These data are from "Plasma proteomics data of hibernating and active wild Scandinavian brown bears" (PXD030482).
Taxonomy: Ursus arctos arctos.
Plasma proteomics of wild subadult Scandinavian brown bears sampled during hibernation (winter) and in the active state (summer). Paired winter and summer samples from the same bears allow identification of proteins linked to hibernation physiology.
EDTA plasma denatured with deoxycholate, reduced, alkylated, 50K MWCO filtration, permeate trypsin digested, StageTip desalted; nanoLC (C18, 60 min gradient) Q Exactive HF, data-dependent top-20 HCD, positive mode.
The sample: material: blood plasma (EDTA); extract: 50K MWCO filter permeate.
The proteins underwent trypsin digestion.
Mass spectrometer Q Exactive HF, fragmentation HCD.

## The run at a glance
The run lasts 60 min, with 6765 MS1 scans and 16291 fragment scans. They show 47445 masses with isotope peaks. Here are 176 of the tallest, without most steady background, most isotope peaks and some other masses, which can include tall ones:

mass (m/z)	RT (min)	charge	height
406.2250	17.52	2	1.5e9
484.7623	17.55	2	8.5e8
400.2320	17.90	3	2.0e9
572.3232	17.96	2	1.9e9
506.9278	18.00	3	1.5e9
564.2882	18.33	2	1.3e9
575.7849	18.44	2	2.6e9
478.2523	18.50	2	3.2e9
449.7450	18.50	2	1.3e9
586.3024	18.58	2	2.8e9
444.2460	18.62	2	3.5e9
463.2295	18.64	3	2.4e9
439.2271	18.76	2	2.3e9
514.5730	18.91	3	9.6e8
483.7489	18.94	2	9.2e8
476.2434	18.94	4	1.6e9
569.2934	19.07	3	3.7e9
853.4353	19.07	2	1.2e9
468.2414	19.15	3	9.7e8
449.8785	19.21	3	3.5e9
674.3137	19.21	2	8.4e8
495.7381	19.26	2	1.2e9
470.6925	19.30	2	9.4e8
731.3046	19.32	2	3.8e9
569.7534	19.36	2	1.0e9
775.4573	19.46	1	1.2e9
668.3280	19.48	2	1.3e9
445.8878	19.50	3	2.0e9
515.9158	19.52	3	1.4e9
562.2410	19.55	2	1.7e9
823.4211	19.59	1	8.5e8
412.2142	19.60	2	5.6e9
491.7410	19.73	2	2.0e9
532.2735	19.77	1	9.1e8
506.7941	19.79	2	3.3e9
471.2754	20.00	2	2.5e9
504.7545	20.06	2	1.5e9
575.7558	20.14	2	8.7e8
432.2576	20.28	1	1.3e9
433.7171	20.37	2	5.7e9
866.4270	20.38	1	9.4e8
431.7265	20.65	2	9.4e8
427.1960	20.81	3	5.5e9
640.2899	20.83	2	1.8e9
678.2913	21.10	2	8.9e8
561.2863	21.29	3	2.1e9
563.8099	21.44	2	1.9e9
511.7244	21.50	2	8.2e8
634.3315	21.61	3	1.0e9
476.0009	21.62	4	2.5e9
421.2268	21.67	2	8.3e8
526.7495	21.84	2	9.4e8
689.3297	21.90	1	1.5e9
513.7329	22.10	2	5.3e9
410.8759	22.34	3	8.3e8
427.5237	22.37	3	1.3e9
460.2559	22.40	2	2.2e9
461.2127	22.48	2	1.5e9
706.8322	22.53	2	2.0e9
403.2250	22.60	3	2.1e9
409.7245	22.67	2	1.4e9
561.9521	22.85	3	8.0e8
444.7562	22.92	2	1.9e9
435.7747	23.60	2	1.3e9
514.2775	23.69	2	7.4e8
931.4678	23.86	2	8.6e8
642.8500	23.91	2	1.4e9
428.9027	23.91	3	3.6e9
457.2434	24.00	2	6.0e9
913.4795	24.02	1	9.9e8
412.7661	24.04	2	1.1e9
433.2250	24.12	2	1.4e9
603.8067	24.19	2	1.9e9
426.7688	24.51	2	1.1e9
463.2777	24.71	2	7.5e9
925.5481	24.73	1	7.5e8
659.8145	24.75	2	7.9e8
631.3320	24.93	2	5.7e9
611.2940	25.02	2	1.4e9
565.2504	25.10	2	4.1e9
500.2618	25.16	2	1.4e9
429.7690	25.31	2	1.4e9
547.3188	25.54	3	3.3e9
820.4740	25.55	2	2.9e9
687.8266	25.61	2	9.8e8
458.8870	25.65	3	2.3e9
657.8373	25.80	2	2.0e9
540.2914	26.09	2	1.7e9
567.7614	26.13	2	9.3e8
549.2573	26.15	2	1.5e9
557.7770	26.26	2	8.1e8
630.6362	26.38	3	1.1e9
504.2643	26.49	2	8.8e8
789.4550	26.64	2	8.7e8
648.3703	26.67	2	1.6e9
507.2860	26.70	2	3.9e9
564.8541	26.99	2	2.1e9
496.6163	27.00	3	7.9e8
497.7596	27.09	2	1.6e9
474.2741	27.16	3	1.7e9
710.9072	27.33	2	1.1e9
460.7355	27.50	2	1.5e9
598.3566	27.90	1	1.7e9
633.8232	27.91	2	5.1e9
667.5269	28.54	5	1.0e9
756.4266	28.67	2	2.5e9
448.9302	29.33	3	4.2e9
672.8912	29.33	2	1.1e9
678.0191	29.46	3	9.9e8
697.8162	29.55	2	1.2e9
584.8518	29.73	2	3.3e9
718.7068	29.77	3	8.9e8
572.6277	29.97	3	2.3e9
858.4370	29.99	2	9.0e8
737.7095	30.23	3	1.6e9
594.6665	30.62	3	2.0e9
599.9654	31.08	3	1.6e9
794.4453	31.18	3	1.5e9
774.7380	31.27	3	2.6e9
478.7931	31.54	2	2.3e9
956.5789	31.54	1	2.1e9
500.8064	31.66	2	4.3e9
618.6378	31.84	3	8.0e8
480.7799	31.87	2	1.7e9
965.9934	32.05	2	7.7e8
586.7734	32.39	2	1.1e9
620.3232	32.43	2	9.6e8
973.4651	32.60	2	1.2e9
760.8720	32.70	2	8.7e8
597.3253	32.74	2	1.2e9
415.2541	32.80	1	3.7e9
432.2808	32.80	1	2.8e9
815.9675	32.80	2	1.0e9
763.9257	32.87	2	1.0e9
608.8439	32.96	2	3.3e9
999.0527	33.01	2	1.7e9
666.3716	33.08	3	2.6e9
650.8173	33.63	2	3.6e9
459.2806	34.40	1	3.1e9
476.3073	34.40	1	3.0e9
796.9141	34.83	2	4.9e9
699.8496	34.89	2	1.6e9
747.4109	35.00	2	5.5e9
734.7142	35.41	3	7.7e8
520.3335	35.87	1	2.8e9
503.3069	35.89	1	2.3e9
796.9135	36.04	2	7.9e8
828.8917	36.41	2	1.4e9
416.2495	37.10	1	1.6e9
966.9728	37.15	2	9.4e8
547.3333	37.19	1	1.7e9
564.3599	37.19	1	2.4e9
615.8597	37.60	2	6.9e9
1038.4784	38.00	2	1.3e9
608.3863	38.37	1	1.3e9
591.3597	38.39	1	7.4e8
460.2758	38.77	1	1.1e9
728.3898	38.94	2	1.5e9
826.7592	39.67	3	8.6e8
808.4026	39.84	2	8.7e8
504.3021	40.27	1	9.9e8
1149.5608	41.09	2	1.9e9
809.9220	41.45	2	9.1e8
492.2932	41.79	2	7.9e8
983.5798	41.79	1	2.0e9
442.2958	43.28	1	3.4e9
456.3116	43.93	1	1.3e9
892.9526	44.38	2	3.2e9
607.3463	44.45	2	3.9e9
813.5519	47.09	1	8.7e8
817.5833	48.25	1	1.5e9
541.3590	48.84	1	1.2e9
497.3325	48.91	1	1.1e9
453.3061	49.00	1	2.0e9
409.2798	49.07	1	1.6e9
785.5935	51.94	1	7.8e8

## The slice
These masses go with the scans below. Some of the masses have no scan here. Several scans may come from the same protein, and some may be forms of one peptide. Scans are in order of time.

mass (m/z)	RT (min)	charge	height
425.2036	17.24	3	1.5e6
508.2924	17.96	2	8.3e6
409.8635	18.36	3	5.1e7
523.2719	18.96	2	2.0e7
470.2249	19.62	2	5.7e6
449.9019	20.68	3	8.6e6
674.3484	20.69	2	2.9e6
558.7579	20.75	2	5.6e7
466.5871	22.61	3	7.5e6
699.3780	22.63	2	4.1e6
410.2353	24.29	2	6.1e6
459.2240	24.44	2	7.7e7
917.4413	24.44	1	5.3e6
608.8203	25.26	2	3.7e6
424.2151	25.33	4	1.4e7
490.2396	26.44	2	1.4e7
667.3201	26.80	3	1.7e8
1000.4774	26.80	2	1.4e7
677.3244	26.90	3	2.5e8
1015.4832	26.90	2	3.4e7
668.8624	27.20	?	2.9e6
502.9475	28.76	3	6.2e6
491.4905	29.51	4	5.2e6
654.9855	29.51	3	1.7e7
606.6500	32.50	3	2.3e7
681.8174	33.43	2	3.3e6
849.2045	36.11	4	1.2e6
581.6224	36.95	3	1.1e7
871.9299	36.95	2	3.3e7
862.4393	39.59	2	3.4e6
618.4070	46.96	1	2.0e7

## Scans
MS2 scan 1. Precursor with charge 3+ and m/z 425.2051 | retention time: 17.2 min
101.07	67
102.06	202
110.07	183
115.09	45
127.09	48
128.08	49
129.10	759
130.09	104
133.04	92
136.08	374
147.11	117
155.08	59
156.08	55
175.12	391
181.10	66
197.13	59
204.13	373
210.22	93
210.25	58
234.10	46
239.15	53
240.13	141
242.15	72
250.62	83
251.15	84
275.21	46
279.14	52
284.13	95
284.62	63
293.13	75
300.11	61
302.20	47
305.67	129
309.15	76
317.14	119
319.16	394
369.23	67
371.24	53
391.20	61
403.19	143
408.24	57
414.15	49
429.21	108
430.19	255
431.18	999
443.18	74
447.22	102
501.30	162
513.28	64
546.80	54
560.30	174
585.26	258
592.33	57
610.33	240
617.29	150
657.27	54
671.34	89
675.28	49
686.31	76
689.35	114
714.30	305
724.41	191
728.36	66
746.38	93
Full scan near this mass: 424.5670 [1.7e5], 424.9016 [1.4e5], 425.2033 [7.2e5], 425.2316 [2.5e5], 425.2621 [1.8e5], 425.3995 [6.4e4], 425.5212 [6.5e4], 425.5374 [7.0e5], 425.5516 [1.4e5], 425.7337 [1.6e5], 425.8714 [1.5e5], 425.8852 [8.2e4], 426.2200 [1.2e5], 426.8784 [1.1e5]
Labelled peaks:
  431.18 b3
  129.10 y1-H2O
  319.16 y3
  204.13 y2
  714.30 b6
  585.26 b5
  430.19 y4-NH3
  102.06 imm(E)
  560.30 y5
  403.19 a3
  317.14 b2
  147.11 y1
  689.35 y6
  429.21 y4-H2O
  130.09 y1-NH3
  447.22 y4
  284.13 b5-H2O++
  746.38 y7
  133.04 a1
  671.34 y6-H2O
  686.31 a6
  293.13 b5++
  242.15 int LQ
  101.07 imm(Q)
  728.36 y7-H2O
  284.62 b5-NH3++
  300.11 b2-NH3
  155.08 int PG
  414.15 b3-NH3
  127.09 int PG-CO
Putative IDs: {"C[Carbamidomethyl]RNPGELQN[Deamidated]GK": "confident, 99%"}

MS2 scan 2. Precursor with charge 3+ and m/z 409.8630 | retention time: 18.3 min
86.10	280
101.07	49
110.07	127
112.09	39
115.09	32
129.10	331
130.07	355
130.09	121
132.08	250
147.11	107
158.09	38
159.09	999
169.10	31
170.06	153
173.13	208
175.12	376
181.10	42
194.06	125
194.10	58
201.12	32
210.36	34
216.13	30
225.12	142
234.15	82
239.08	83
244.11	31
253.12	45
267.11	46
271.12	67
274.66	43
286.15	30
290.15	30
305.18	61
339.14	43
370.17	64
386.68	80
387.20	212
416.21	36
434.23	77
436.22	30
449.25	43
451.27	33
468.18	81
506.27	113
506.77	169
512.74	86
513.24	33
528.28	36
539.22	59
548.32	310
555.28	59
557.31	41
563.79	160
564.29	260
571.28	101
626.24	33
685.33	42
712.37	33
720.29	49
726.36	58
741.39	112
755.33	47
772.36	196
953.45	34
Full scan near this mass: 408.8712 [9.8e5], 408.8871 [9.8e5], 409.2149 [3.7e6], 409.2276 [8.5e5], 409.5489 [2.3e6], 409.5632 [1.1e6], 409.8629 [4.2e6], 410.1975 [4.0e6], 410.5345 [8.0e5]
Labelled peaks:
  159.09 imm(W)
  175.12 y1
  387.20 y3
  571.28 y5
  370.17 y3-NH3
  194.10 y3++
  181.10 b2-H2O
  112.09 imm(R-NH3)
  158.09 y1-NH3
  290.15 y2
  286.15 y5++
Putative IDs: {"PTWGAGSPSPDR": "tentative, 40%"}

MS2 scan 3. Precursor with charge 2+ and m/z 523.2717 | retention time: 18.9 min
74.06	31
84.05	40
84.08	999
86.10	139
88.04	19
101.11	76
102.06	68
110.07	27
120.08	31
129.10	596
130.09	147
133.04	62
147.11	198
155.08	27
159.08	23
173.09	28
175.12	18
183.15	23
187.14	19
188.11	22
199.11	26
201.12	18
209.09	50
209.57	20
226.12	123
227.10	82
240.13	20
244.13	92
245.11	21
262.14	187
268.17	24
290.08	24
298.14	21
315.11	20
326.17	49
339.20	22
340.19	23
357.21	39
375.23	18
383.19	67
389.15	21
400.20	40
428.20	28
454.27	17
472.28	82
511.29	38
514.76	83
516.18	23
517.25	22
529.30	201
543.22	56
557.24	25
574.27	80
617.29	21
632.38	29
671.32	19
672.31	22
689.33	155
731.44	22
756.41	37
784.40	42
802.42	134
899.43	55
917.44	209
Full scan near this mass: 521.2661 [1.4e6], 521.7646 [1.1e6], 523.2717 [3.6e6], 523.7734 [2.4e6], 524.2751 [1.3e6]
Labelled peaks:
  84.08 imm(K-NH3)
  129.10 y1-H2O
  917.44 y8
  529.30 y5
  147.11 y1
  262.14 y2
  689.33 y6
  130.09 y1-NH3
  86.10 imm(L/I)
  802.42 y7
  226.12 b2-H2O
  244.13 b2
  514.76 parent-NH3++
  227.10 b2-NH3
  472.28 y4
  574.27 b5
  101.11 a1
  383.19 int GPLD
  133.04 imm(C(cam))
  899.43 b8
  326.17 int PLD
  784.40 b7
  357.21 b3
  511.29 y5-H2O
  756.41 a7
  428.20 int LC[Carbamidomethyl]GP
  155.08 int GP
  557.24 b5-NH3
  268.17 int GPL
  340.19 b3-NH3
  517.25 b4
  339.20 b3-H2O
  672.31 y6-NH3
  245.11 y2-NH3
  389.15 int DLC[Carbamidomethyl]
  315.11 int C[Carbamidomethyl]GP
  671.32 b6
  88.04 imm(D)
  375.23 y3
Putative IDs: {"KDLC[Carbamidomethyl]GPLDK": "confident, 99%"}

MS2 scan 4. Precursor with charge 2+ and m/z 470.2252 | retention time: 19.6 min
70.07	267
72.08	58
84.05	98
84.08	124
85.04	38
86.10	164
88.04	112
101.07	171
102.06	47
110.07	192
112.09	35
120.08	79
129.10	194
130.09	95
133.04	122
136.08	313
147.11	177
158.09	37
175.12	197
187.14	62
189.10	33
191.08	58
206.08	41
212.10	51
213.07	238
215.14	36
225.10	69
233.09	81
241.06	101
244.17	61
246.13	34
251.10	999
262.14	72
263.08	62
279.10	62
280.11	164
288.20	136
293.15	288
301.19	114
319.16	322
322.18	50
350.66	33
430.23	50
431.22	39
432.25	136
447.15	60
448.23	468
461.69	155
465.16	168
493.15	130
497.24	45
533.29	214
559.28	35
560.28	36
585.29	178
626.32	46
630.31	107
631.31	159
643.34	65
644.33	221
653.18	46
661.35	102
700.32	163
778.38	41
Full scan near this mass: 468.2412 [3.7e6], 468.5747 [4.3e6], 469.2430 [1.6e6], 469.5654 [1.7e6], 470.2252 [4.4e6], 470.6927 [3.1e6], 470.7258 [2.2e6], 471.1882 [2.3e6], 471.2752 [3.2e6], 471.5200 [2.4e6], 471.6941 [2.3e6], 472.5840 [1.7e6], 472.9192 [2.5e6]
Labelled peaks:
  251.10 a2
  319.16 y3
  136.08 imm(Y)
  644.33 y6-NH3
  533.29 y5
  129.10 y1-H2O
  147.11 y1
  101.07 imm(Q)
  86.10 imm(L/I)
  432.25 y4
  84.08 imm(K-NH3)
  88.04 a1
  661.35 y6
  84.05 imm(Q-NH3)
  130.09 y1-NH3
  262.14 y2
  643.34 y6-H2O
  279.10 b2
  322.18 y6-H2O++
Putative IDs: {"DYQTIGDK": "confident, 99%"}

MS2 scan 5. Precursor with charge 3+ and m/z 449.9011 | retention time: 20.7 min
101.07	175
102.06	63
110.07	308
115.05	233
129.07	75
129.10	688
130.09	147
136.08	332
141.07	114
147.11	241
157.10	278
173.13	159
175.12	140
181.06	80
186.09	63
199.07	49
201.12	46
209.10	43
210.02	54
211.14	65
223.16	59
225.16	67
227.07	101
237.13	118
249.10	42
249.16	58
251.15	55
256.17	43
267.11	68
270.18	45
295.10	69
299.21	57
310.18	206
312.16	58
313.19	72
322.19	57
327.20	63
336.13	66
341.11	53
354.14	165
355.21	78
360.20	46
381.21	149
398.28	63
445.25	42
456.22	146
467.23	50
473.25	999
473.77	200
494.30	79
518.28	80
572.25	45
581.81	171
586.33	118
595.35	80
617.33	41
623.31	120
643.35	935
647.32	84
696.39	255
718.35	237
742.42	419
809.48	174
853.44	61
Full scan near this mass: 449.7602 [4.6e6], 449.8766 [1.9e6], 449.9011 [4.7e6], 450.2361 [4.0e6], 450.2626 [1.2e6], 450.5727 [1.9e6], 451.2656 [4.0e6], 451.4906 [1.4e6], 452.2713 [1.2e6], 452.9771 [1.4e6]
Labelled peaks:
  129.10 y1-H2O
  136.08 imm(Y)
  110.07 imm(H)
  696.39 y6
  147.11 y1
  115.05 b2
  310.18 y2
  473.77 y8++
  809.48 y7
  581.81 y10++
  354.14 int SEH
  381.21 y3
  130.09 y1-NH3
  494.30 y4
  336.13 int SEH-H2O
  186.09 b3
  102.06 imm(E)
  467.23 int SEHI
  617.33 y11++
Putative IDs: {"GGASEHITTLAYK": "confident, 99%"}

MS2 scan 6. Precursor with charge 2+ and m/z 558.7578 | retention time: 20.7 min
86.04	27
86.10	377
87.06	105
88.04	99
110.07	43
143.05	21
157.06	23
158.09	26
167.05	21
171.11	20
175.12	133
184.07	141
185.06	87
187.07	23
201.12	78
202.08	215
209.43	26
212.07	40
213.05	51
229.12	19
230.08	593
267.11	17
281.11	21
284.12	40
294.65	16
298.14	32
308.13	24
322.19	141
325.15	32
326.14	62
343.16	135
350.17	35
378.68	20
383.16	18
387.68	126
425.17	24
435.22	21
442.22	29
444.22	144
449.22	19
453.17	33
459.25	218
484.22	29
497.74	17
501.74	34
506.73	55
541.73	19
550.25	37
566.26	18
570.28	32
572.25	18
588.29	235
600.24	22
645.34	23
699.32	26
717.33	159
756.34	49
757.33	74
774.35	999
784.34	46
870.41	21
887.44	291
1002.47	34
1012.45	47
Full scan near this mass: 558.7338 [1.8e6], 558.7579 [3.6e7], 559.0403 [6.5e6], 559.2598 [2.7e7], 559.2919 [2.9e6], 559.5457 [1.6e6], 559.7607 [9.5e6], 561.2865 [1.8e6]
Labelled peaks:
  774.35 y6
  230.08 b2
  86.10 imm(L/I)
  887.44 y7
  202.08 a2
  444.22 y7++
  343.16 b3
  175.12 y1
  387.68 y6++
  87.06 a1
  88.04 imm(D)
  201.12 int DL-CO
  757.33 y6-NH3
  326.14 b3-NH3
  213.05 b2-NH3
  110.07 imm(H)
  212.07 b2-H2O
  550.25 parent-NH3++
  1002.47 y8
  501.74 y8++
  325.15 b3-H2O
  158.09 y1-NH3
  870.41 y7-NH3
  229.12 int DL
Putative IDs: {"NDLHHGMHR": "doubtful, 35%"}

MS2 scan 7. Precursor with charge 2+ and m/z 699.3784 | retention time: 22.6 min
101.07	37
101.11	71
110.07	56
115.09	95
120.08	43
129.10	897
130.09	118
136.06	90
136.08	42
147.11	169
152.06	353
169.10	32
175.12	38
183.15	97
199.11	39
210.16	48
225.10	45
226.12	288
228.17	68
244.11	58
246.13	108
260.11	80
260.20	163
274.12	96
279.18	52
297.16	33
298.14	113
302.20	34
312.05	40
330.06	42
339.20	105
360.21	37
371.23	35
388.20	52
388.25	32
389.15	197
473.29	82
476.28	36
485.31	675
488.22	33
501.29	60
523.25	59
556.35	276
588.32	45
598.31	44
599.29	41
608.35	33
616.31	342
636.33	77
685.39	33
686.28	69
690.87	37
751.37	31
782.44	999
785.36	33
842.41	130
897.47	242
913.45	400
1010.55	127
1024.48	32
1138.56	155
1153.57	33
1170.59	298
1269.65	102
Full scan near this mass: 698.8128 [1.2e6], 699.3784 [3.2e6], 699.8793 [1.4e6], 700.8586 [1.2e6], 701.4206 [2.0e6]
Labelled peaks:
  782.44 y7
  129.10 y1-H2O
  485.31 y4
  913.45 b8
  616.31 b5
  1170.59 y10
  226.12 int PQ
  556.35 y5
  897.47 y8
  389.15 int C[Carbamidomethyl]LD
  147.11 y1
  260.20 y2
  1138.56 b10
  842.41 b7
  1010.55 y9
  130.09 y1-NH3
  298.14 int PEA
  246.13 int C[Carbamidomethyl]L-CO
  339.20 int PQI
  1269.65 y11
  274.12 int C[Carbamidomethyl]L
  473.29 a4
  260.11 int VC[Carbamidomethyl]
  636.33 int PEAPQI
  101.11 a1
  228.17 b2
  501.29 b4
  523.25 int PEAPQ
  388.20 b3
  210.16 b2-H2O
  588.32 a5
  598.31 b5-H2O
  599.29 b5-NH3
  690.87 parent-NH3++
  360.21 a3
  101.07 imm(Q)
  371.23 y3-NH3
  1153.57 y10-NH3
  685.39 y6
  297.16 int APQ
  488.22 int VC[Carbamidomethyl]LD
  388.25 y3
  169.10 int AP
Putative IDs: {"KVC[Carbamidomethyl]LDPEAPQIK": "confident, 99%"}

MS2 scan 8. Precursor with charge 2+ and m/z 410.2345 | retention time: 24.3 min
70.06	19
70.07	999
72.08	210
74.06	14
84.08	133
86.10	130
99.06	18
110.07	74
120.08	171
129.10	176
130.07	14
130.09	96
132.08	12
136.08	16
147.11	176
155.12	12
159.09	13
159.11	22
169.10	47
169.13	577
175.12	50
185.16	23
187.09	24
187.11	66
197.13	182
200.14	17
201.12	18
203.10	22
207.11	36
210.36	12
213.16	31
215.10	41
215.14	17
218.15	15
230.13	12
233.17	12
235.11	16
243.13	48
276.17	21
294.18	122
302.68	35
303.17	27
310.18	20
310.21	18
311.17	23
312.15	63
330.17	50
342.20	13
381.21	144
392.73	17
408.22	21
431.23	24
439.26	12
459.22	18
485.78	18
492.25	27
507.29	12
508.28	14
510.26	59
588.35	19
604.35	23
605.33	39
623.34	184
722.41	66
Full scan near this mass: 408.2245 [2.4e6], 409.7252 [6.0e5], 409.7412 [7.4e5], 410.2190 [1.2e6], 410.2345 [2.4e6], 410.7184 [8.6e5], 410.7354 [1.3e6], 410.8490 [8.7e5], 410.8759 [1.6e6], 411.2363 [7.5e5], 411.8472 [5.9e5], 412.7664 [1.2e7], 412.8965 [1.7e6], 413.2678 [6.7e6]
Labelled peaks:
  70.07 imm(P)
  169.13 a2
  72.08 imm(V)
  623.34 y5
  197.13 b2
  129.10 y1-H2O
  147.11 y1
  120.08 imm(F)
  84.08 imm(K-NH3)
  86.10 imm(L/I)
  294.18 y2
  130.09 y1-NH3
  722.41 y6
  312.15 int TLD-H2O
  330.17 int TLD
  605.33 y5-H2O
  303.17 y5-H2O++
  276.17 y2-H2O
  201.12 int VT
  215.14 int TL
  74.06 imm(T)
  508.28 b5-H2O
Putative IDs: {"PVTLDFK": "doubtful, 20%", "TVEVPFK": "doubtful, 20%"}
More than one sequence is compatible with the scan.

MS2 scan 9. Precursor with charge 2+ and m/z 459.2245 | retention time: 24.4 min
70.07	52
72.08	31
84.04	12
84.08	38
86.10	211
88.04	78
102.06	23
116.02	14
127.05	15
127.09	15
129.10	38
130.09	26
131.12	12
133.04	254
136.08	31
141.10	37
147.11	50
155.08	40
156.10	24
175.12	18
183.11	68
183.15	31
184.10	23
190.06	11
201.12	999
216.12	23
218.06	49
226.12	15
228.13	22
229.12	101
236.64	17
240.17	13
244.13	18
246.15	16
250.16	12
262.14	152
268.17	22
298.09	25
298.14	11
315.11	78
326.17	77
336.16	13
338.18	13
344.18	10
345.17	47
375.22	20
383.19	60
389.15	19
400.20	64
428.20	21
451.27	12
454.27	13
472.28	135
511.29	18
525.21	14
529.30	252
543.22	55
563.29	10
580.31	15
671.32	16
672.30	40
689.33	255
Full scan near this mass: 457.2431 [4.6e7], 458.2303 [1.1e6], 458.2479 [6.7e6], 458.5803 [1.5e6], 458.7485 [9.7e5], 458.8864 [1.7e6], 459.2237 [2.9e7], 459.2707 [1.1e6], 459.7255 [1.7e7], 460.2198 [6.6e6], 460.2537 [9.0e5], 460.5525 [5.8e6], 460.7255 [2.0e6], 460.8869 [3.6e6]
Compared with scan 3, the neutral mass is about 128.09 Da lighter. Recurring here: that scan's y1, y2, y3, y4, y5 and y6. Moved by the same mass: that scan's b3 to 229.12 (b2 here), b4 to 389.15 (b3 here), b6 to 543.22 (b5 here).
Labelled peaks:
  201.12 a2
  689.33 y6
  133.04 imm(C(cam))
  529.30 y5
  86.10 imm(L/I)
  262.14 y2
  472.28 y4
  229.12 b2
  315.11 int C[Carbamidomethyl]GP
  88.04 a1
  326.17 int PLD
  383.19 int GPLD
  543.22 b5
  70.07 imm(P)
  147.11 y1
  218.06 int C[Carbamidomethyl]G
  345.17 y6++
  672.30 y6-NH3
  155.08 int GP
  84.08 imm(K-NH3)
  129.10 y1-H2O
  130.09 y1-NH3
  268.17 int GPL
  428.20 int LC[Carbamidomethyl]GP
  375.22 y3
  389.15 b3
  511.29 y5-H2O
  244.13 y2-H2O
  236.64 y4++
  671.32 y6-H2O
  127.09 int GP-CO
  525.21 b5-H2O
  336.16 y6-H2O++
  454.27 y4-H2O
  190.06 int C[Carbamidomethyl]G-CO
Putative IDs: {"DLC[Carbamidomethyl]GPLDK": "confident, 99%"}

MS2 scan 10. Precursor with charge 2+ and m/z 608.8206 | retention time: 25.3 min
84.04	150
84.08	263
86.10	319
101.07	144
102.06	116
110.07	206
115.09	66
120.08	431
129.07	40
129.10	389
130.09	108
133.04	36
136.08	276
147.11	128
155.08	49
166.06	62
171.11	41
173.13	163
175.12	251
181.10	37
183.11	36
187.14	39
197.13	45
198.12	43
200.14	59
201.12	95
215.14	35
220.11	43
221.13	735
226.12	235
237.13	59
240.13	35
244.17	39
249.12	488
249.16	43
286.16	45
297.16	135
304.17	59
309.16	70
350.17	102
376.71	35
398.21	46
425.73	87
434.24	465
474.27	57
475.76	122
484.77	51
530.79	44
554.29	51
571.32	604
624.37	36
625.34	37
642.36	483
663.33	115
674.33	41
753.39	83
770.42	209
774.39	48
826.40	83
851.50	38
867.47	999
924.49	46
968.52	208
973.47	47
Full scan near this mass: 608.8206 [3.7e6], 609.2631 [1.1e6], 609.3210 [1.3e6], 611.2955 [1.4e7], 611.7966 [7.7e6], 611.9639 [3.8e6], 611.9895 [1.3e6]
Labelled peaks:
  867.47 y8
  221.13 a2
  571.32 y5
  249.12 b2
  642.36 y6
  434.24 y8++
  120.08 imm(F)
  86.10 imm(L/I)
  175.12 y1
  226.12 int PQ
  770.42 y7
  968.52 y9
  84.04 imm(E-H2O)
  101.07 imm(Q)
  297.16 int PQA
  475.76 y9-H2O++
  102.06 imm(E)
  350.17 b3
  425.73 y8-NH3++
  753.39 y7-NH3
  304.17 y2
  474.27 y4
  484.77 y9++
  554.29 y5-NH3
  155.08 int PG
  398.21 int TPQA
  286.16 y5++
  198.12 int PQ-CO
  171.11 int GL
  625.34 y6-NH3
  376.71 y7-H2O++
Putative IDs: {"TFTPQAPGLER": "confident, 99%"}

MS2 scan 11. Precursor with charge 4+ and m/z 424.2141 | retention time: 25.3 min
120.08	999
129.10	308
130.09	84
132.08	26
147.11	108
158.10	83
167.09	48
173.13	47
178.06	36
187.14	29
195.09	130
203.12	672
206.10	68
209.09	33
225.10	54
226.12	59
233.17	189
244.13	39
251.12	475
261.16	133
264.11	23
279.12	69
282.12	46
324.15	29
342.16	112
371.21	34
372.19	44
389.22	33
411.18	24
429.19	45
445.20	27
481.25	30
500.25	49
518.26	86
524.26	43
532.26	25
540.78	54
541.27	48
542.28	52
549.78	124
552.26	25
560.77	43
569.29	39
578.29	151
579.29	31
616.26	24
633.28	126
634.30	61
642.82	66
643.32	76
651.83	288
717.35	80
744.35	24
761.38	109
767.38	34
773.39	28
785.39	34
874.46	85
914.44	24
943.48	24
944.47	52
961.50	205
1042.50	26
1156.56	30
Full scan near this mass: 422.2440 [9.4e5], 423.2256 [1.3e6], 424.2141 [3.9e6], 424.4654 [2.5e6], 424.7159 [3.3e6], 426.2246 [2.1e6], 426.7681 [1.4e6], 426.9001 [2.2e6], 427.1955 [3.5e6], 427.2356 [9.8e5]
Labelled peaks:
  120.08 imm(F)
  251.12 y4-NH3++
  129.10 y1-H2O
  651.83 y11++
  961.50 y8
  233.17 a2
  578.29 y10++
  261.16 b2
  195.09 int GH
  633.28 y5
  549.78 y9++
  342.16 int FGH
  761.38 y6
  147.11 y1
  518.26 y4
  874.46 y7
  130.09 y1-NH3
  717.35 b12++
  643.32 y11-NH3++
  279.12 int FM
  642.82 y11-H2O++
  225.10 int HS
  540.78 y9-H2O++
  944.47 y8-NH3
  500.25 y4-H2O
  541.27 y9-NH3++
  167.09 int GH-CO
  282.12 int GHS
  429.19 int FGHS
  372.19 y3-NH3
  569.29 y10-H2O++
  244.13 y2-NH3
  371.21 y3-H2O
  389.22 y3
  481.25 y8++
  943.48 y8-H2O
  616.26 y5-NH3
  744.35 y6-NH3
  264.11 int GHS-H2O
Putative IDs: {"IFMFGHSLKDEQNK": "confident, 99%"}

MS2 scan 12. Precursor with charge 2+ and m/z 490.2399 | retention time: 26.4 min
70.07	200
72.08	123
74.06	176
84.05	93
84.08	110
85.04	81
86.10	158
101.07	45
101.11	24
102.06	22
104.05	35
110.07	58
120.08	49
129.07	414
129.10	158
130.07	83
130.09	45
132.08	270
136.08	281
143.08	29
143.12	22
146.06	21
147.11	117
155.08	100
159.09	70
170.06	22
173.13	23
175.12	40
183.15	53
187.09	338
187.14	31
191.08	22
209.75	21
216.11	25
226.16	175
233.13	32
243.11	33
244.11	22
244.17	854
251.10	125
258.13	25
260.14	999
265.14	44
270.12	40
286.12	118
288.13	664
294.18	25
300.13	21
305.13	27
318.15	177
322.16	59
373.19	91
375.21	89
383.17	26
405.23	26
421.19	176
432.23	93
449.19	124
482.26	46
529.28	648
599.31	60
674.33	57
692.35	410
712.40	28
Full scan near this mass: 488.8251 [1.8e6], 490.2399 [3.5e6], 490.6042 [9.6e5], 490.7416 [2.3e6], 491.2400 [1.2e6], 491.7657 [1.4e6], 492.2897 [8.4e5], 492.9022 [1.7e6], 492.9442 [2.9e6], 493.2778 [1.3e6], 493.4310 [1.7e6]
Labelled peaks:
  260.14 a2
  244.17 y2
  288.13 b2
  529.28 y5
  692.35 y6
  136.08 imm(Y)
  70.07 imm(P)
  318.15 int YPG
  74.06 a1
  226.16 y2-H2O
  129.10 y1-H2O
  449.19 int YPGM
  286.12 int PGM
  147.11 y1
  84.08 imm(K-NH3)
  155.08 int PG
  432.23 y4
  375.21 y3
  159.09 imm(W)
  130.09 y1-NH3
  265.14 y5++
  270.12 b2-H2O
  104.05 imm(M)
  383.17 int PGMP
  101.11 imm(K)
Putative IDs: {"TWYPGMPK": "confident, 99%"}

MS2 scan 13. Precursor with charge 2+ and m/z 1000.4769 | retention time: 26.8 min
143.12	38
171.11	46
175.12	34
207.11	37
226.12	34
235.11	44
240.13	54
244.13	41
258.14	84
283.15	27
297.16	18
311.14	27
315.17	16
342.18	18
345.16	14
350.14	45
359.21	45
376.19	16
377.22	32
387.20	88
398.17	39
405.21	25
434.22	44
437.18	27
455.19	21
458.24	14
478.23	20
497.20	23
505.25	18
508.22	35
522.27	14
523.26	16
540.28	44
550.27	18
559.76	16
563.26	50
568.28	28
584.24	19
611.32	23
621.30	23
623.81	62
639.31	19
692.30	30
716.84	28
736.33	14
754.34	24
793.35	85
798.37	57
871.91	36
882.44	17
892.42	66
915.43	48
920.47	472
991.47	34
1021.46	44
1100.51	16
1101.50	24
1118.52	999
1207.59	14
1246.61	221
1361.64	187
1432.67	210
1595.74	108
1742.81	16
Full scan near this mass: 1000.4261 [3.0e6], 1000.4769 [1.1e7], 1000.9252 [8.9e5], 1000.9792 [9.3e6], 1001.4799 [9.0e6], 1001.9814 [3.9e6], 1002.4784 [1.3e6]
Labelled peaks:
  1118.52 y9
  1246.61 y10
  1432.67 y12
  1361.64 y11
  1595.74 y13
  387.20 b4-H2O
  793.35 y6
  258.14 b3
  892.42 y7
  623.81 y10++
  798.37 y13++
  240.13 b3-H2O
  563.26 y4
  915.43 y15++
  171.11 b2
  350.14 int YAD
  235.11 int SF
  434.22 y3
  1021.46 y8
  540.28 a5
  244.13 int DK
  398.17 int SFY
  143.12 a2
  207.11 int SF-CO
  871.91 y14++
  991.47 parent-H2O++
  175.12 y1
  377.22 a4
  692.30 y5
  716.84 y12++
  568.28 b5
  311.14 int FY
  283.15 int FY-CO
  405.21 b4
  754.34 b7
  1101.50 y9-NH3
  497.20 int FYAD
  611.32 a6
  621.30 b6-H2O
  478.23 int YADK
  639.31 b6
  550.27 b5-H2O
  882.44 b8
  315.17 int ADK
  1742.81 y14
  559.76 y9++
  1100.51 y9-H2O
  736.33 b7-H2O
  1207.59 b11
Putative IDs: {"GLSFYADKPEVTEEQMR": "confident, 99%"}

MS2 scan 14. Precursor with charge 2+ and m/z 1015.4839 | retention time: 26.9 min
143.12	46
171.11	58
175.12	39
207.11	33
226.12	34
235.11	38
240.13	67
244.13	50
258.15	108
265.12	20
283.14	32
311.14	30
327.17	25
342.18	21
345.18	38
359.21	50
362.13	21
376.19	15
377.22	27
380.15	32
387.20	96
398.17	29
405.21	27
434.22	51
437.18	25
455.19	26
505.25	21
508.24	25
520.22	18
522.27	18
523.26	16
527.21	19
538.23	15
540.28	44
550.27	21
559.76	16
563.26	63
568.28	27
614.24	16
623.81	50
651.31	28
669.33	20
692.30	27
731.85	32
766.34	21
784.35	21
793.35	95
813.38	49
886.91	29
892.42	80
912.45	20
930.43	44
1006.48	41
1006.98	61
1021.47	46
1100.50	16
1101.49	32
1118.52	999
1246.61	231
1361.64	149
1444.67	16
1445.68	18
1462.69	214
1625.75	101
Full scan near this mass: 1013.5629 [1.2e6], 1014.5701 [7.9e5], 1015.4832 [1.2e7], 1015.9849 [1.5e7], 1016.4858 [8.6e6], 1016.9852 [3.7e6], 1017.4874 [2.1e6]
Labelled peaks:
  1118.52 y9
  1246.61 y10
  1462.69 y12
  1361.64 y11
  258.15 b3
  1625.75 y13
  387.20 b4-H2O
  793.35 y6
  892.42 y7
  240.13 b3-H2O
  563.26 y4
  1006.98 parent-NH3++
  171.11 b2
  434.22 y3
  244.13 int DK
  623.81 y10++
  813.38 y13++
  143.12 a2
  1021.47 y8
  540.28 a5
  930.43 y15++
  1006.48 parent-H2O++
  175.12 y1
  235.11 int SF
  345.18 int TDK
  207.11 int SF-CO
  1101.49 y9-NH3
  283.14 int FY-CO
  380.15 int YTD
  731.85 y12++
  311.14 int FY
  886.91 y14++
  398.17 int SFY
  651.31 b6-H2O
  692.30 y5
  377.22 a4
  405.21 b4
  568.28 b5
  508.24 int YTDK
  327.17 int TDK-H2O
  362.13 int YTD-H2O
  784.35 b7
  550.27 b5-H2O
  766.34 b7-H2O
  265.12 int YT
  669.33 b6
  912.45 b8
  527.21 int FYTD
  1445.68 y12-H2O iso1
  1444.67 y12-H2O
  1100.50 y9-H2O
  559.76 y9++
Putative IDs: {"GLSFYTDKPEVTEEQMR": "confident, 99%"}

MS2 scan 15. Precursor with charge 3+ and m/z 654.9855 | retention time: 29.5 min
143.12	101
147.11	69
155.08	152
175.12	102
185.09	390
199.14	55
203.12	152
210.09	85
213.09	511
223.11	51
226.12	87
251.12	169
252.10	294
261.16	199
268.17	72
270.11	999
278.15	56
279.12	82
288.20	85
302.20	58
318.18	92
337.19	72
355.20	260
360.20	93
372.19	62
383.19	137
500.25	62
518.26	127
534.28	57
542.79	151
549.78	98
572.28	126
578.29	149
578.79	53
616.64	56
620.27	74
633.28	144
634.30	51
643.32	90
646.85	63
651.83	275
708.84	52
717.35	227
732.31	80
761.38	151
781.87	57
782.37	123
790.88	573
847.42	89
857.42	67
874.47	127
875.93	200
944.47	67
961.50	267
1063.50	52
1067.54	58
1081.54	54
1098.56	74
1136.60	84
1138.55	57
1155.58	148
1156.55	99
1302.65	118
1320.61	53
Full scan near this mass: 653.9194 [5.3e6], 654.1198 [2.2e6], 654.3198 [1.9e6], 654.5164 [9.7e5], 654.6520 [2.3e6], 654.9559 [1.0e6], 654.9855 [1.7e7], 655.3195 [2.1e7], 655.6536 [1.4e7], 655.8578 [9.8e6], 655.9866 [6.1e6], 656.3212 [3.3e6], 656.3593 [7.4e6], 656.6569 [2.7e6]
Against scan 11, the neutral mass is about 269.11 Da heavier. Shared peaks include scan 11's y4, y5, y6, y7, y8, y9++, y10++ and y11++.
Labelled peaks:
  270.11 b3
  790.88 y13++
  213.09 b2
  185.09 a2
  252.10 b3-H2O
  651.83 y11++
  961.50 y8
  355.20 a4
  717.35 y12++
  875.93 y15++
  261.16 y2
  251.12 y4-NH3++
  155.08 int PG
  761.38 y6
  578.29 y10++
  1155.58 y10
  633.28 y5
  383.19 b4
  874.47 y7
  518.26 y4
  782.37 y13-NH3++
  1302.65 y11
  549.78 y9++
  318.18 int GIF
  643.32 y11-NH3++
  847.42 y14++
  279.12 int FM
  1098.56 y9
  268.17 int PGI
  147.11 y1
  944.47 y8-NH3
  500.25 y4-H2O
  372.19 y3-NH3
  1138.55 y10-NH3
  781.87 y13-H2O++
  616.64 y16+++
  1081.54 y9-NH3
  708.84 y12-NH3++
Putative IDs: {"DPGIFMFGHSLKDEQNK": "confident, 99%"}

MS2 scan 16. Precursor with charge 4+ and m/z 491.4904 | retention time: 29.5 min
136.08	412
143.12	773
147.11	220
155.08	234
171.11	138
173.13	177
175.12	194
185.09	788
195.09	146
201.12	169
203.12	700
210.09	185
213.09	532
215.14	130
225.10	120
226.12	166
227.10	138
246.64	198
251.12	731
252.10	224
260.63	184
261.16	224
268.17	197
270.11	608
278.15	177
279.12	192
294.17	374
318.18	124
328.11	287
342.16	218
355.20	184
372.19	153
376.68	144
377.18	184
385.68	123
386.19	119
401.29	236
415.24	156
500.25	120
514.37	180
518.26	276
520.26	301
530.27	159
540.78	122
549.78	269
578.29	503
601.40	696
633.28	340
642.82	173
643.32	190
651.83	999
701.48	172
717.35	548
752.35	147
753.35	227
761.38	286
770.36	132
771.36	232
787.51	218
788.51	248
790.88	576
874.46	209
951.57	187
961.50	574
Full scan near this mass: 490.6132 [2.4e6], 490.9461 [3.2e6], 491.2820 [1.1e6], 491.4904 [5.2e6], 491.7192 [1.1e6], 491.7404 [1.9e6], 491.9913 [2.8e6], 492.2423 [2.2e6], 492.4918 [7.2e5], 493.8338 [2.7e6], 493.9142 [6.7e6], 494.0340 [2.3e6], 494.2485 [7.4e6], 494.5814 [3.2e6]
The same neutral mass as scan 15, in a different charge state and at about the same time. The peaks in common include that scan's y6, y7, y8, y9++, y10++, y11++, y12++ and y13++.
Labelled peaks:
  651.83 y11++
  185.09 a2
  143.12 int GI-CO
  251.12 y4-NH3++
  270.11 b3
  790.88 y13++
  961.50 y8
  717.35 y12++
  213.09 b2
  578.29 y10++
  633.28 y5
  761.38 y6
  518.26 y4
  549.78 y9++
  155.08 int PG
  261.16 int IF
  252.10 b3-H2O
  147.11 y1
  342.16 int FGH
  874.46 y7
  268.17 int PGI
  279.12 int FM
  643.32 y11-NH3++
  173.13 int SL-CO
  642.82 y11-H2O++
  201.12 int SL
  530.27 b5
  415.24 int PGIF
  372.19 y3-NH3
  195.09 int GH
  171.11 int GI
  318.18 int GIF
  540.78 y9-H2O++
  500.25 y4-H2O
  225.10 int HS
Putative IDs: {"DPGIFMFGHSLKDEQNK": "confident, 99%"}
Probable co-eluting peptide: RHPEYSVSLLLR/3 at m/z 490.61, with y1 175.12, b2 294.17, y3 401.29, y4 514.37, b4 520.26, y5 601.40, b6 770.36, y7 787.51

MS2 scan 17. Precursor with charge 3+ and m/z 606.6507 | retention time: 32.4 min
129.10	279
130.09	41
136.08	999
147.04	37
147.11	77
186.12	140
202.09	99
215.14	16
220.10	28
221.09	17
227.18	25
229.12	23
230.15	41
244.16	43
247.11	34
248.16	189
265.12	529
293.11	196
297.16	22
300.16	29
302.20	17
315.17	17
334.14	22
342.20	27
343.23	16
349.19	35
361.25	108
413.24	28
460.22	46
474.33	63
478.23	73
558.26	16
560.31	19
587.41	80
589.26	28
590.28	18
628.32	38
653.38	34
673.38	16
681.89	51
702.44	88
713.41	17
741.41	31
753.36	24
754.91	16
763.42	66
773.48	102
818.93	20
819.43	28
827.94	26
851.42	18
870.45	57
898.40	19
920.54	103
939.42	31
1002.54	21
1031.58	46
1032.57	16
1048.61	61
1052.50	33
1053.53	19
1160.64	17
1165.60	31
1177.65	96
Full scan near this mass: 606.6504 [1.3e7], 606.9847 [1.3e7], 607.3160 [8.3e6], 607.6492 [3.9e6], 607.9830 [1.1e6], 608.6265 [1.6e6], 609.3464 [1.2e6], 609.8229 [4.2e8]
Labelled peaks:
  136.08 imm(Y)
  265.12 a2
  129.10 y1-H2O
  293.11 b2
  248.16 y2
  186.12 int GK
  361.25 y3
  920.54 y8
  773.48 y7
  1177.65 y10
  702.44 y6
  587.41 y5
  147.11 y1
  478.23 int EYGK
  763.42 y13++
  474.33 y4
  1048.61 y9
  681.89 y12++
  1031.58 y9-NH3
  130.09 y1-NH3
  230.15 y2-H2O
  349.19 int YGK
  653.38 y11++
  300.16 int ADL
  819.43 y14-NH3++
  413.24 int ADLL
  342.20 int DLL
  827.94 y14++
  227.18 int LL
  229.12 int DL
  334.14 int FAD
  297.16 int GKE-H2O
  818.93 y14-H2O++
  898.40 b7
  315.17 int GKE
  221.09 int YG
  343.23 y3-H2O
  754.91 y13-NH3++
  215.14 int LT
Putative IDs: {"YEYGKEQFADLLLTK": "confident, 99%"}

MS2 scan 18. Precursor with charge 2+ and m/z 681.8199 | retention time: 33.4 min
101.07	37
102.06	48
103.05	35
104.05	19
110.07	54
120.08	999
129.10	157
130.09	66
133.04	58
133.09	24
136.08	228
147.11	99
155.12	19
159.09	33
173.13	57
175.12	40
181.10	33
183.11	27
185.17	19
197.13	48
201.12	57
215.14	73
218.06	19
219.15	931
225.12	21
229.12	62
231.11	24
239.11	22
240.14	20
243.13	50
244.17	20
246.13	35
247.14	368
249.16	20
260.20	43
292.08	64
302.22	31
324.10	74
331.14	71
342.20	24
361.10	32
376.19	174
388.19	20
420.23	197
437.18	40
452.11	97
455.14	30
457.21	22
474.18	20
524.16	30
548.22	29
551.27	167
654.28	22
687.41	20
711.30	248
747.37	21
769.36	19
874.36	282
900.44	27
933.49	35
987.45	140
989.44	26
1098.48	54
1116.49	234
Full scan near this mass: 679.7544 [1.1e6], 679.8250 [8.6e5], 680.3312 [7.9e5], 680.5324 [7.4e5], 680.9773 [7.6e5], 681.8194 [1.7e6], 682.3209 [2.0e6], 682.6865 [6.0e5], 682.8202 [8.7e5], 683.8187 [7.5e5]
Labelled peaks:
  120.08 imm(F)
  219.15 a2
  247.14 b2
  874.36 y6
  711.30 y5
  1116.49 y8
  136.08 imm(Y)
  420.23 y3
  376.19 b3
  551.27 y4
  129.10 y1-H2O
  987.45 y7
  147.11 y1
  452.11 int C[Carbamidomethyl]MC[Carbamidomethyl]
  324.10 int YC[Carbamidomethyl]
  215.14 int EL-CO
  130.09 y1-NH3
  292.08 int C[Carbamidomethyl]M
  229.12 int VE
  133.04 imm(C(cam))
  201.12 int VE-CO
  1098.48 y8-H2O
  243.13 int EL
  102.06 imm(E)
  260.20 y2
  437.18 int LYC[Carbamidomethyl]
  455.14 int YC[Carbamidomethyl]M
  342.20 int VEL
  225.12 int EL-H2O
  104.05 imm(M)
Putative IDs: {"FVELYC[Carbamidomethyl]MC[Carbamidomethyl]LK": "confident, 99%"}

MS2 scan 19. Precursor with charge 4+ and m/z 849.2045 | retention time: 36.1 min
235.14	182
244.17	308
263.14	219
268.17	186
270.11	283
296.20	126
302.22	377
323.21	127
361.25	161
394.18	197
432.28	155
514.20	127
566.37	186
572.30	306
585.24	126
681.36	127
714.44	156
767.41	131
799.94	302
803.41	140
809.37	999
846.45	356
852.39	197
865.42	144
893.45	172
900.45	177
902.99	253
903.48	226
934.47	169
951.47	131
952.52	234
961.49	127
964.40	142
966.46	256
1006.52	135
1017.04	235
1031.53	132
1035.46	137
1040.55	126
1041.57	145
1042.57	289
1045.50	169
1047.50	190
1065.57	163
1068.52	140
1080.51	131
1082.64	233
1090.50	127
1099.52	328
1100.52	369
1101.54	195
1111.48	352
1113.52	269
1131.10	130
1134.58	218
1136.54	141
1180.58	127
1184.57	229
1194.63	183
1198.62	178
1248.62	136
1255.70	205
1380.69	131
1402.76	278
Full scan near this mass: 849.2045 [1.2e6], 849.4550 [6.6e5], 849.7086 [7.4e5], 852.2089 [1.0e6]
Labelled peaks:
  846.45 y16++
  902.99 y17++
  1017.04 y19++
  952.52 y18++
  1082.64 y10
  1134.58 b11
  1194.63 y22++
  893.45 b9
  361.25 y3
  432.28 y4
  1248.62 b12
  1006.52 b10
  767.41 y14++
  681.36 b13++
Putative IDs: {"TVSGIHPSNIQNLEVLSAGPHC[Carbamidomethyl]PNVQVIATLK": "fairly confident, 90%"}

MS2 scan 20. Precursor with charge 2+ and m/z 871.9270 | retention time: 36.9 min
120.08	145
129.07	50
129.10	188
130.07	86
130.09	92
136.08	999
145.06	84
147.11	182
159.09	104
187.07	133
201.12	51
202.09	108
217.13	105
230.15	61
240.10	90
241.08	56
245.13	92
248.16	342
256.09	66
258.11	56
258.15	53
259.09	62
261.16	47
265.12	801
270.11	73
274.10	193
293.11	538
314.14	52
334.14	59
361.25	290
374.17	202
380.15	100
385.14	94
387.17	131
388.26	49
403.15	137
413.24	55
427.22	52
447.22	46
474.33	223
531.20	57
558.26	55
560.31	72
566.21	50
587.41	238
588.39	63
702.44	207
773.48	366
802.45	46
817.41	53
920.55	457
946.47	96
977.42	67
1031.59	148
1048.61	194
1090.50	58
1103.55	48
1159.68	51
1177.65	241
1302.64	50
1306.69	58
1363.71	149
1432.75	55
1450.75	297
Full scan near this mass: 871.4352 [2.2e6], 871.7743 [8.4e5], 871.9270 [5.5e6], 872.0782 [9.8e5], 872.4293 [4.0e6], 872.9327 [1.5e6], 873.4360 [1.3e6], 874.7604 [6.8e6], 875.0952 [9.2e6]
Labelled peaks:
  136.08 imm(Y)
  265.12 a2
  293.11 b2
  920.55 y8
  773.48 y7
  248.16 y2
  1450.75 y13
  361.25 y3
  1177.65 y10
  587.41 y5
  474.33 y4
  702.44 y6
  1048.61 y9
  274.10 int ESG
  129.10 y1-H2O
  147.11 y1
  1363.71 y12
  1031.59 y9-NH3
  120.08 imm(F)
  403.15 int ESGE
  187.07 int GE
  380.15 b3
  130.09 y1-NH3
  240.10 int EQ-H2O
  145.06 int SG
  256.09 int ESG-H2O
  259.09 int EE
  230.15 y2-H2O
  334.14 int FAD
  1306.69 y11
  258.11 int EQ
  241.08 int EE-H2O
  413.24 int ADLL
  1432.75 y13-H2O
  566.21 b5
  447.22 int FADL
Putative IDs: {"YESGEEQFADLLLTK": "confident, 99%"}

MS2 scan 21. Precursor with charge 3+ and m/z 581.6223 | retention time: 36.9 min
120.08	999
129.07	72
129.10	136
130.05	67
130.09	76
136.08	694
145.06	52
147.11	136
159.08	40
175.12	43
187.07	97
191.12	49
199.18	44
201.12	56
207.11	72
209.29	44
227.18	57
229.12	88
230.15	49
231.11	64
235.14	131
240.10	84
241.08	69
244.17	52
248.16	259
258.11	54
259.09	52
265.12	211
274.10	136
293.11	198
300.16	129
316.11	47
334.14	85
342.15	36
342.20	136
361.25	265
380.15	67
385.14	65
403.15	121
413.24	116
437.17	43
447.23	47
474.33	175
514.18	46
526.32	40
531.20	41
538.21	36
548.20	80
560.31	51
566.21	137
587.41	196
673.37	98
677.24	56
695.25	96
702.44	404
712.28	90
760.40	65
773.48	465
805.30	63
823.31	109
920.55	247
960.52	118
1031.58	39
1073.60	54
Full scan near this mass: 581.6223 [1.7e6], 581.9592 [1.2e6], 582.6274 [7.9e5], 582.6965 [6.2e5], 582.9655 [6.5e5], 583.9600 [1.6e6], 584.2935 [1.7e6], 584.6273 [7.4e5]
Same neutral mass as scan 20, at another charge and at about the same time. Recurring here: that scan's y1, y2, y3, y4, y5, y6, y7 and y8.
Labelled peaks:
  120.08 imm(F)
  136.08 imm(Y)
  773.48 y7
  702.44 y6
  361.25 y3
  248.16 y2
  920.55 y8
  265.12 a2
  293.11 b2
  587.41 y5
  474.33 y4
  566.21 b5
  274.10 int ESG
  129.10 y1-H2O
  147.11 y1
  342.20 int DLL
  300.16 int ADL
  403.15 int ESGE
  413.24 int ADLL
  823.31 b7
  187.07 int GE
  695.25 b6
  229.12 int DL
  334.14 int FAD
  240.10 int EQ-H2O
  548.20 b5-H2O
  130.09 y1-NH3
  241.08 int EE-H2O
  380.15 b3
  805.30 b7-H2O
  227.18 int LL
  201.12 int DL-CO
  677.24 b6-H2O
  258.11 int EQ
  259.09 int EE
  145.06 int SG
  230.15 y2-H2O
  447.23 int FADL
  316.11 int GEE
  199.18 int LL-CO
  437.17 b4
  159.08 int GE-CO
  1031.58 y9-NH3
  538.21 a5
Putative IDs: {"YESGEEQFADLLLTK": "confident, 99%"}

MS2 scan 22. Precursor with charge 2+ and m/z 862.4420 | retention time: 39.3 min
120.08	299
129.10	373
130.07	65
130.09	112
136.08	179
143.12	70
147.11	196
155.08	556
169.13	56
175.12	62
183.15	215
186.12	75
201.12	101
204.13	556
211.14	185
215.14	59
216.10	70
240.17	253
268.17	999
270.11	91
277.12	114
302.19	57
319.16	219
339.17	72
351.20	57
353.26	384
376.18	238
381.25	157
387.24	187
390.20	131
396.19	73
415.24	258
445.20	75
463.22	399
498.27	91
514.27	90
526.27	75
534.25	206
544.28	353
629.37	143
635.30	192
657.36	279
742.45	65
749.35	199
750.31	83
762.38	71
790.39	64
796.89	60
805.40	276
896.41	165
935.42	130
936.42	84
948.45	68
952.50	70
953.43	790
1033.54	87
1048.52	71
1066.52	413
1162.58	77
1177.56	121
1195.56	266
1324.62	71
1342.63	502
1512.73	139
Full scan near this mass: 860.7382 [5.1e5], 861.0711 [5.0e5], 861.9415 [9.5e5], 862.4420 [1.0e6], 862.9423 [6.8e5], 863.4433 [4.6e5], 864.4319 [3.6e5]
Labelled peaks:
  268.17 b3
  953.43 y10
  204.13 y2
  155.08 int PG
  1342.63 y13
  1066.52 y11
  463.22 y5
  353.26 a4
  129.10 y1-H2O
  544.28 int PGIFE
  120.08 imm(F)
  657.36 b6
  805.40 y16++
  1195.56 y12
  415.24 int PGIF
  240.17 a3
  376.18 y4
  319.16 y3
  183.15 a2
  534.25 y6
  749.35 y8
  147.11 y1
  635.30 y7
  211.14 b2
  896.41 y9
  381.25 b4
  629.37 a6
  1512.73 y15
  390.20 int IFE
  935.42 y10-H2O
  277.12 int FE
  130.09 y1-NH3
  936.42 y10-NH3
  186.12 y2-H2O
  445.20 y5-H2O
  1048.52 y11-H2O
  1324.62 y13-H2O
  216.10 int NT
Putative IDs: {"IPGIFELGFNTASGN[Deamidated]GK picked at isotope +1": "leaning, 65%"}

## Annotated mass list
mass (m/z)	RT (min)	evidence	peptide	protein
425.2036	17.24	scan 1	C[Carbamidomethyl]RNPGELQN[Deamidated]GK	Complement component 4 binding protein alpha (A0A452S6A7)
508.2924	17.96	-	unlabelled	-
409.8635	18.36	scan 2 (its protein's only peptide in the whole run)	PTWGAGSPSPDR (only a guess)	KHNYN, if the peptide is right (rests on one peptide)
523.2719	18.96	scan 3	KDLC[Carbamidomethyl]GPLDK	Alpha-1-acid glycoprotein (A0A384DLK6)
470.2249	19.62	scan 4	DYQTIGDK	a variant or close relative of Alpha-1-acid glycoprotein (A0A384DLK6)
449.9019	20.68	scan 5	GGASEHITTLAYK	C8B
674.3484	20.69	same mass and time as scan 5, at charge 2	GGASEHITTLAYK	C8B
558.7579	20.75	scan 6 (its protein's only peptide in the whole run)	NDLHHGMHR (only a guess)	STAB2, if the peptide is right (rests on one peptide)
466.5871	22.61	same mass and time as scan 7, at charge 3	KVC[Carbamidomethyl]LDPEAPQIK	PPBP
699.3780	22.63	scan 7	KVC[Carbamidomethyl]LDPEAPQIK	PPBP
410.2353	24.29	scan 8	PVTLDFK (only a guess)	-
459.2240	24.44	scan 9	DLC[Carbamidomethyl]GPLDK	Alpha-1-acid glycoprotein (A0A384DLK6)
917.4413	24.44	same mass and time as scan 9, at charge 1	DLC[Carbamidomethyl]GPLDK	Alpha-1-acid glycoprotein (A0A384DLK6)
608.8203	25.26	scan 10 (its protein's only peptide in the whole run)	TFTPQAPGLER	IGFALS (rests on one peptide)
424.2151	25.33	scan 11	IFMFGHSLKDEQNK	a variant or close relative of Alpha-1-acid glycoprotein (A0A384DLK6)
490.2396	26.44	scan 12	TWYPGMPK	a variant or close relative of Complement component 4 binding protein alpha (A0A452S6A7)
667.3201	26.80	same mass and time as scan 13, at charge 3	GLSFYADKPEVTEEQMR	a variant or close relative of Alpha-1-acid glycoprotein (A0A384DLK6)
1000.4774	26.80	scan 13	GLSFYADKPEVTEEQMR	a variant or close relative of Alpha-1-acid glycoprotein (A0A384DLK6)
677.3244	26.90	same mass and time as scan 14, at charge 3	GLSFYTDKPEVTEEQMR	Alpha-1-acid glycoprotein (A0A384DLK6)
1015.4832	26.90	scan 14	GLSFYTDKPEVTEEQMR	Alpha-1-acid glycoprotein (A0A384DLK6)
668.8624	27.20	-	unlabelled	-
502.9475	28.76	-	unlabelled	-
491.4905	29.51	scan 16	DPGIFMFGHSLKDEQNK	a variant or close relative of Alpha-1-acid glycoprotein (A0A384DLK6)
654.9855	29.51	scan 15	DPGIFMFGHSLKDEQNK	a variant or close relative of Alpha-1-acid glycoprotein (A0A384DLK6)
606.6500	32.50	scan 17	YEYGKEQFADLLLTK	Alpha-1-acid glycoprotein (A0A384DLK6)
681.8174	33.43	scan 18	FVELYC[Carbamidomethyl]MC[Carbamidomethyl]LK	PPBP
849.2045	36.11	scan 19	TVSGIHPSNIQNLEVLSAGPHC[Carbamidomethyl]PNVQVIATLK	PPBP
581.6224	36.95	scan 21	YESGEEQFADLLLTK	a variant or close relative of Alpha-1-acid glycoprotein (A0A384DLK6)
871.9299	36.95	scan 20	YESGEEQFADLLLTK	a variant or close relative of Alpha-1-acid glycoprotein (A0A384DLK6)
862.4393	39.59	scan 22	IPGIFELGFNTASGN[Deamidated]GK picked at isotope +1 (uncertain)	C8B, if the peptide is right
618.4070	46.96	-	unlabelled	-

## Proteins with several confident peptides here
- Scans 1 and 12: 2 peptides of Complement component 4 binding protein alpha (A0A452S6A7, Ursus americanus) or of its close relatives.
- Scans 3, 4, 9, 11, 13, 14, 15, 16, 17, 20 and 21: 9 peptides of Alpha-1-acid glycoprotein (LOC103680130, A0A384DLK6, Ursus maritimus) or of its close relatives.
- Scans 7, 18 and 19: 3 peptides of C-X-C motif chemokine (PPBP, A0A452RSC7, Ursus americanus). These scans cover residues 58-99 and 103-114 of its 128 residues.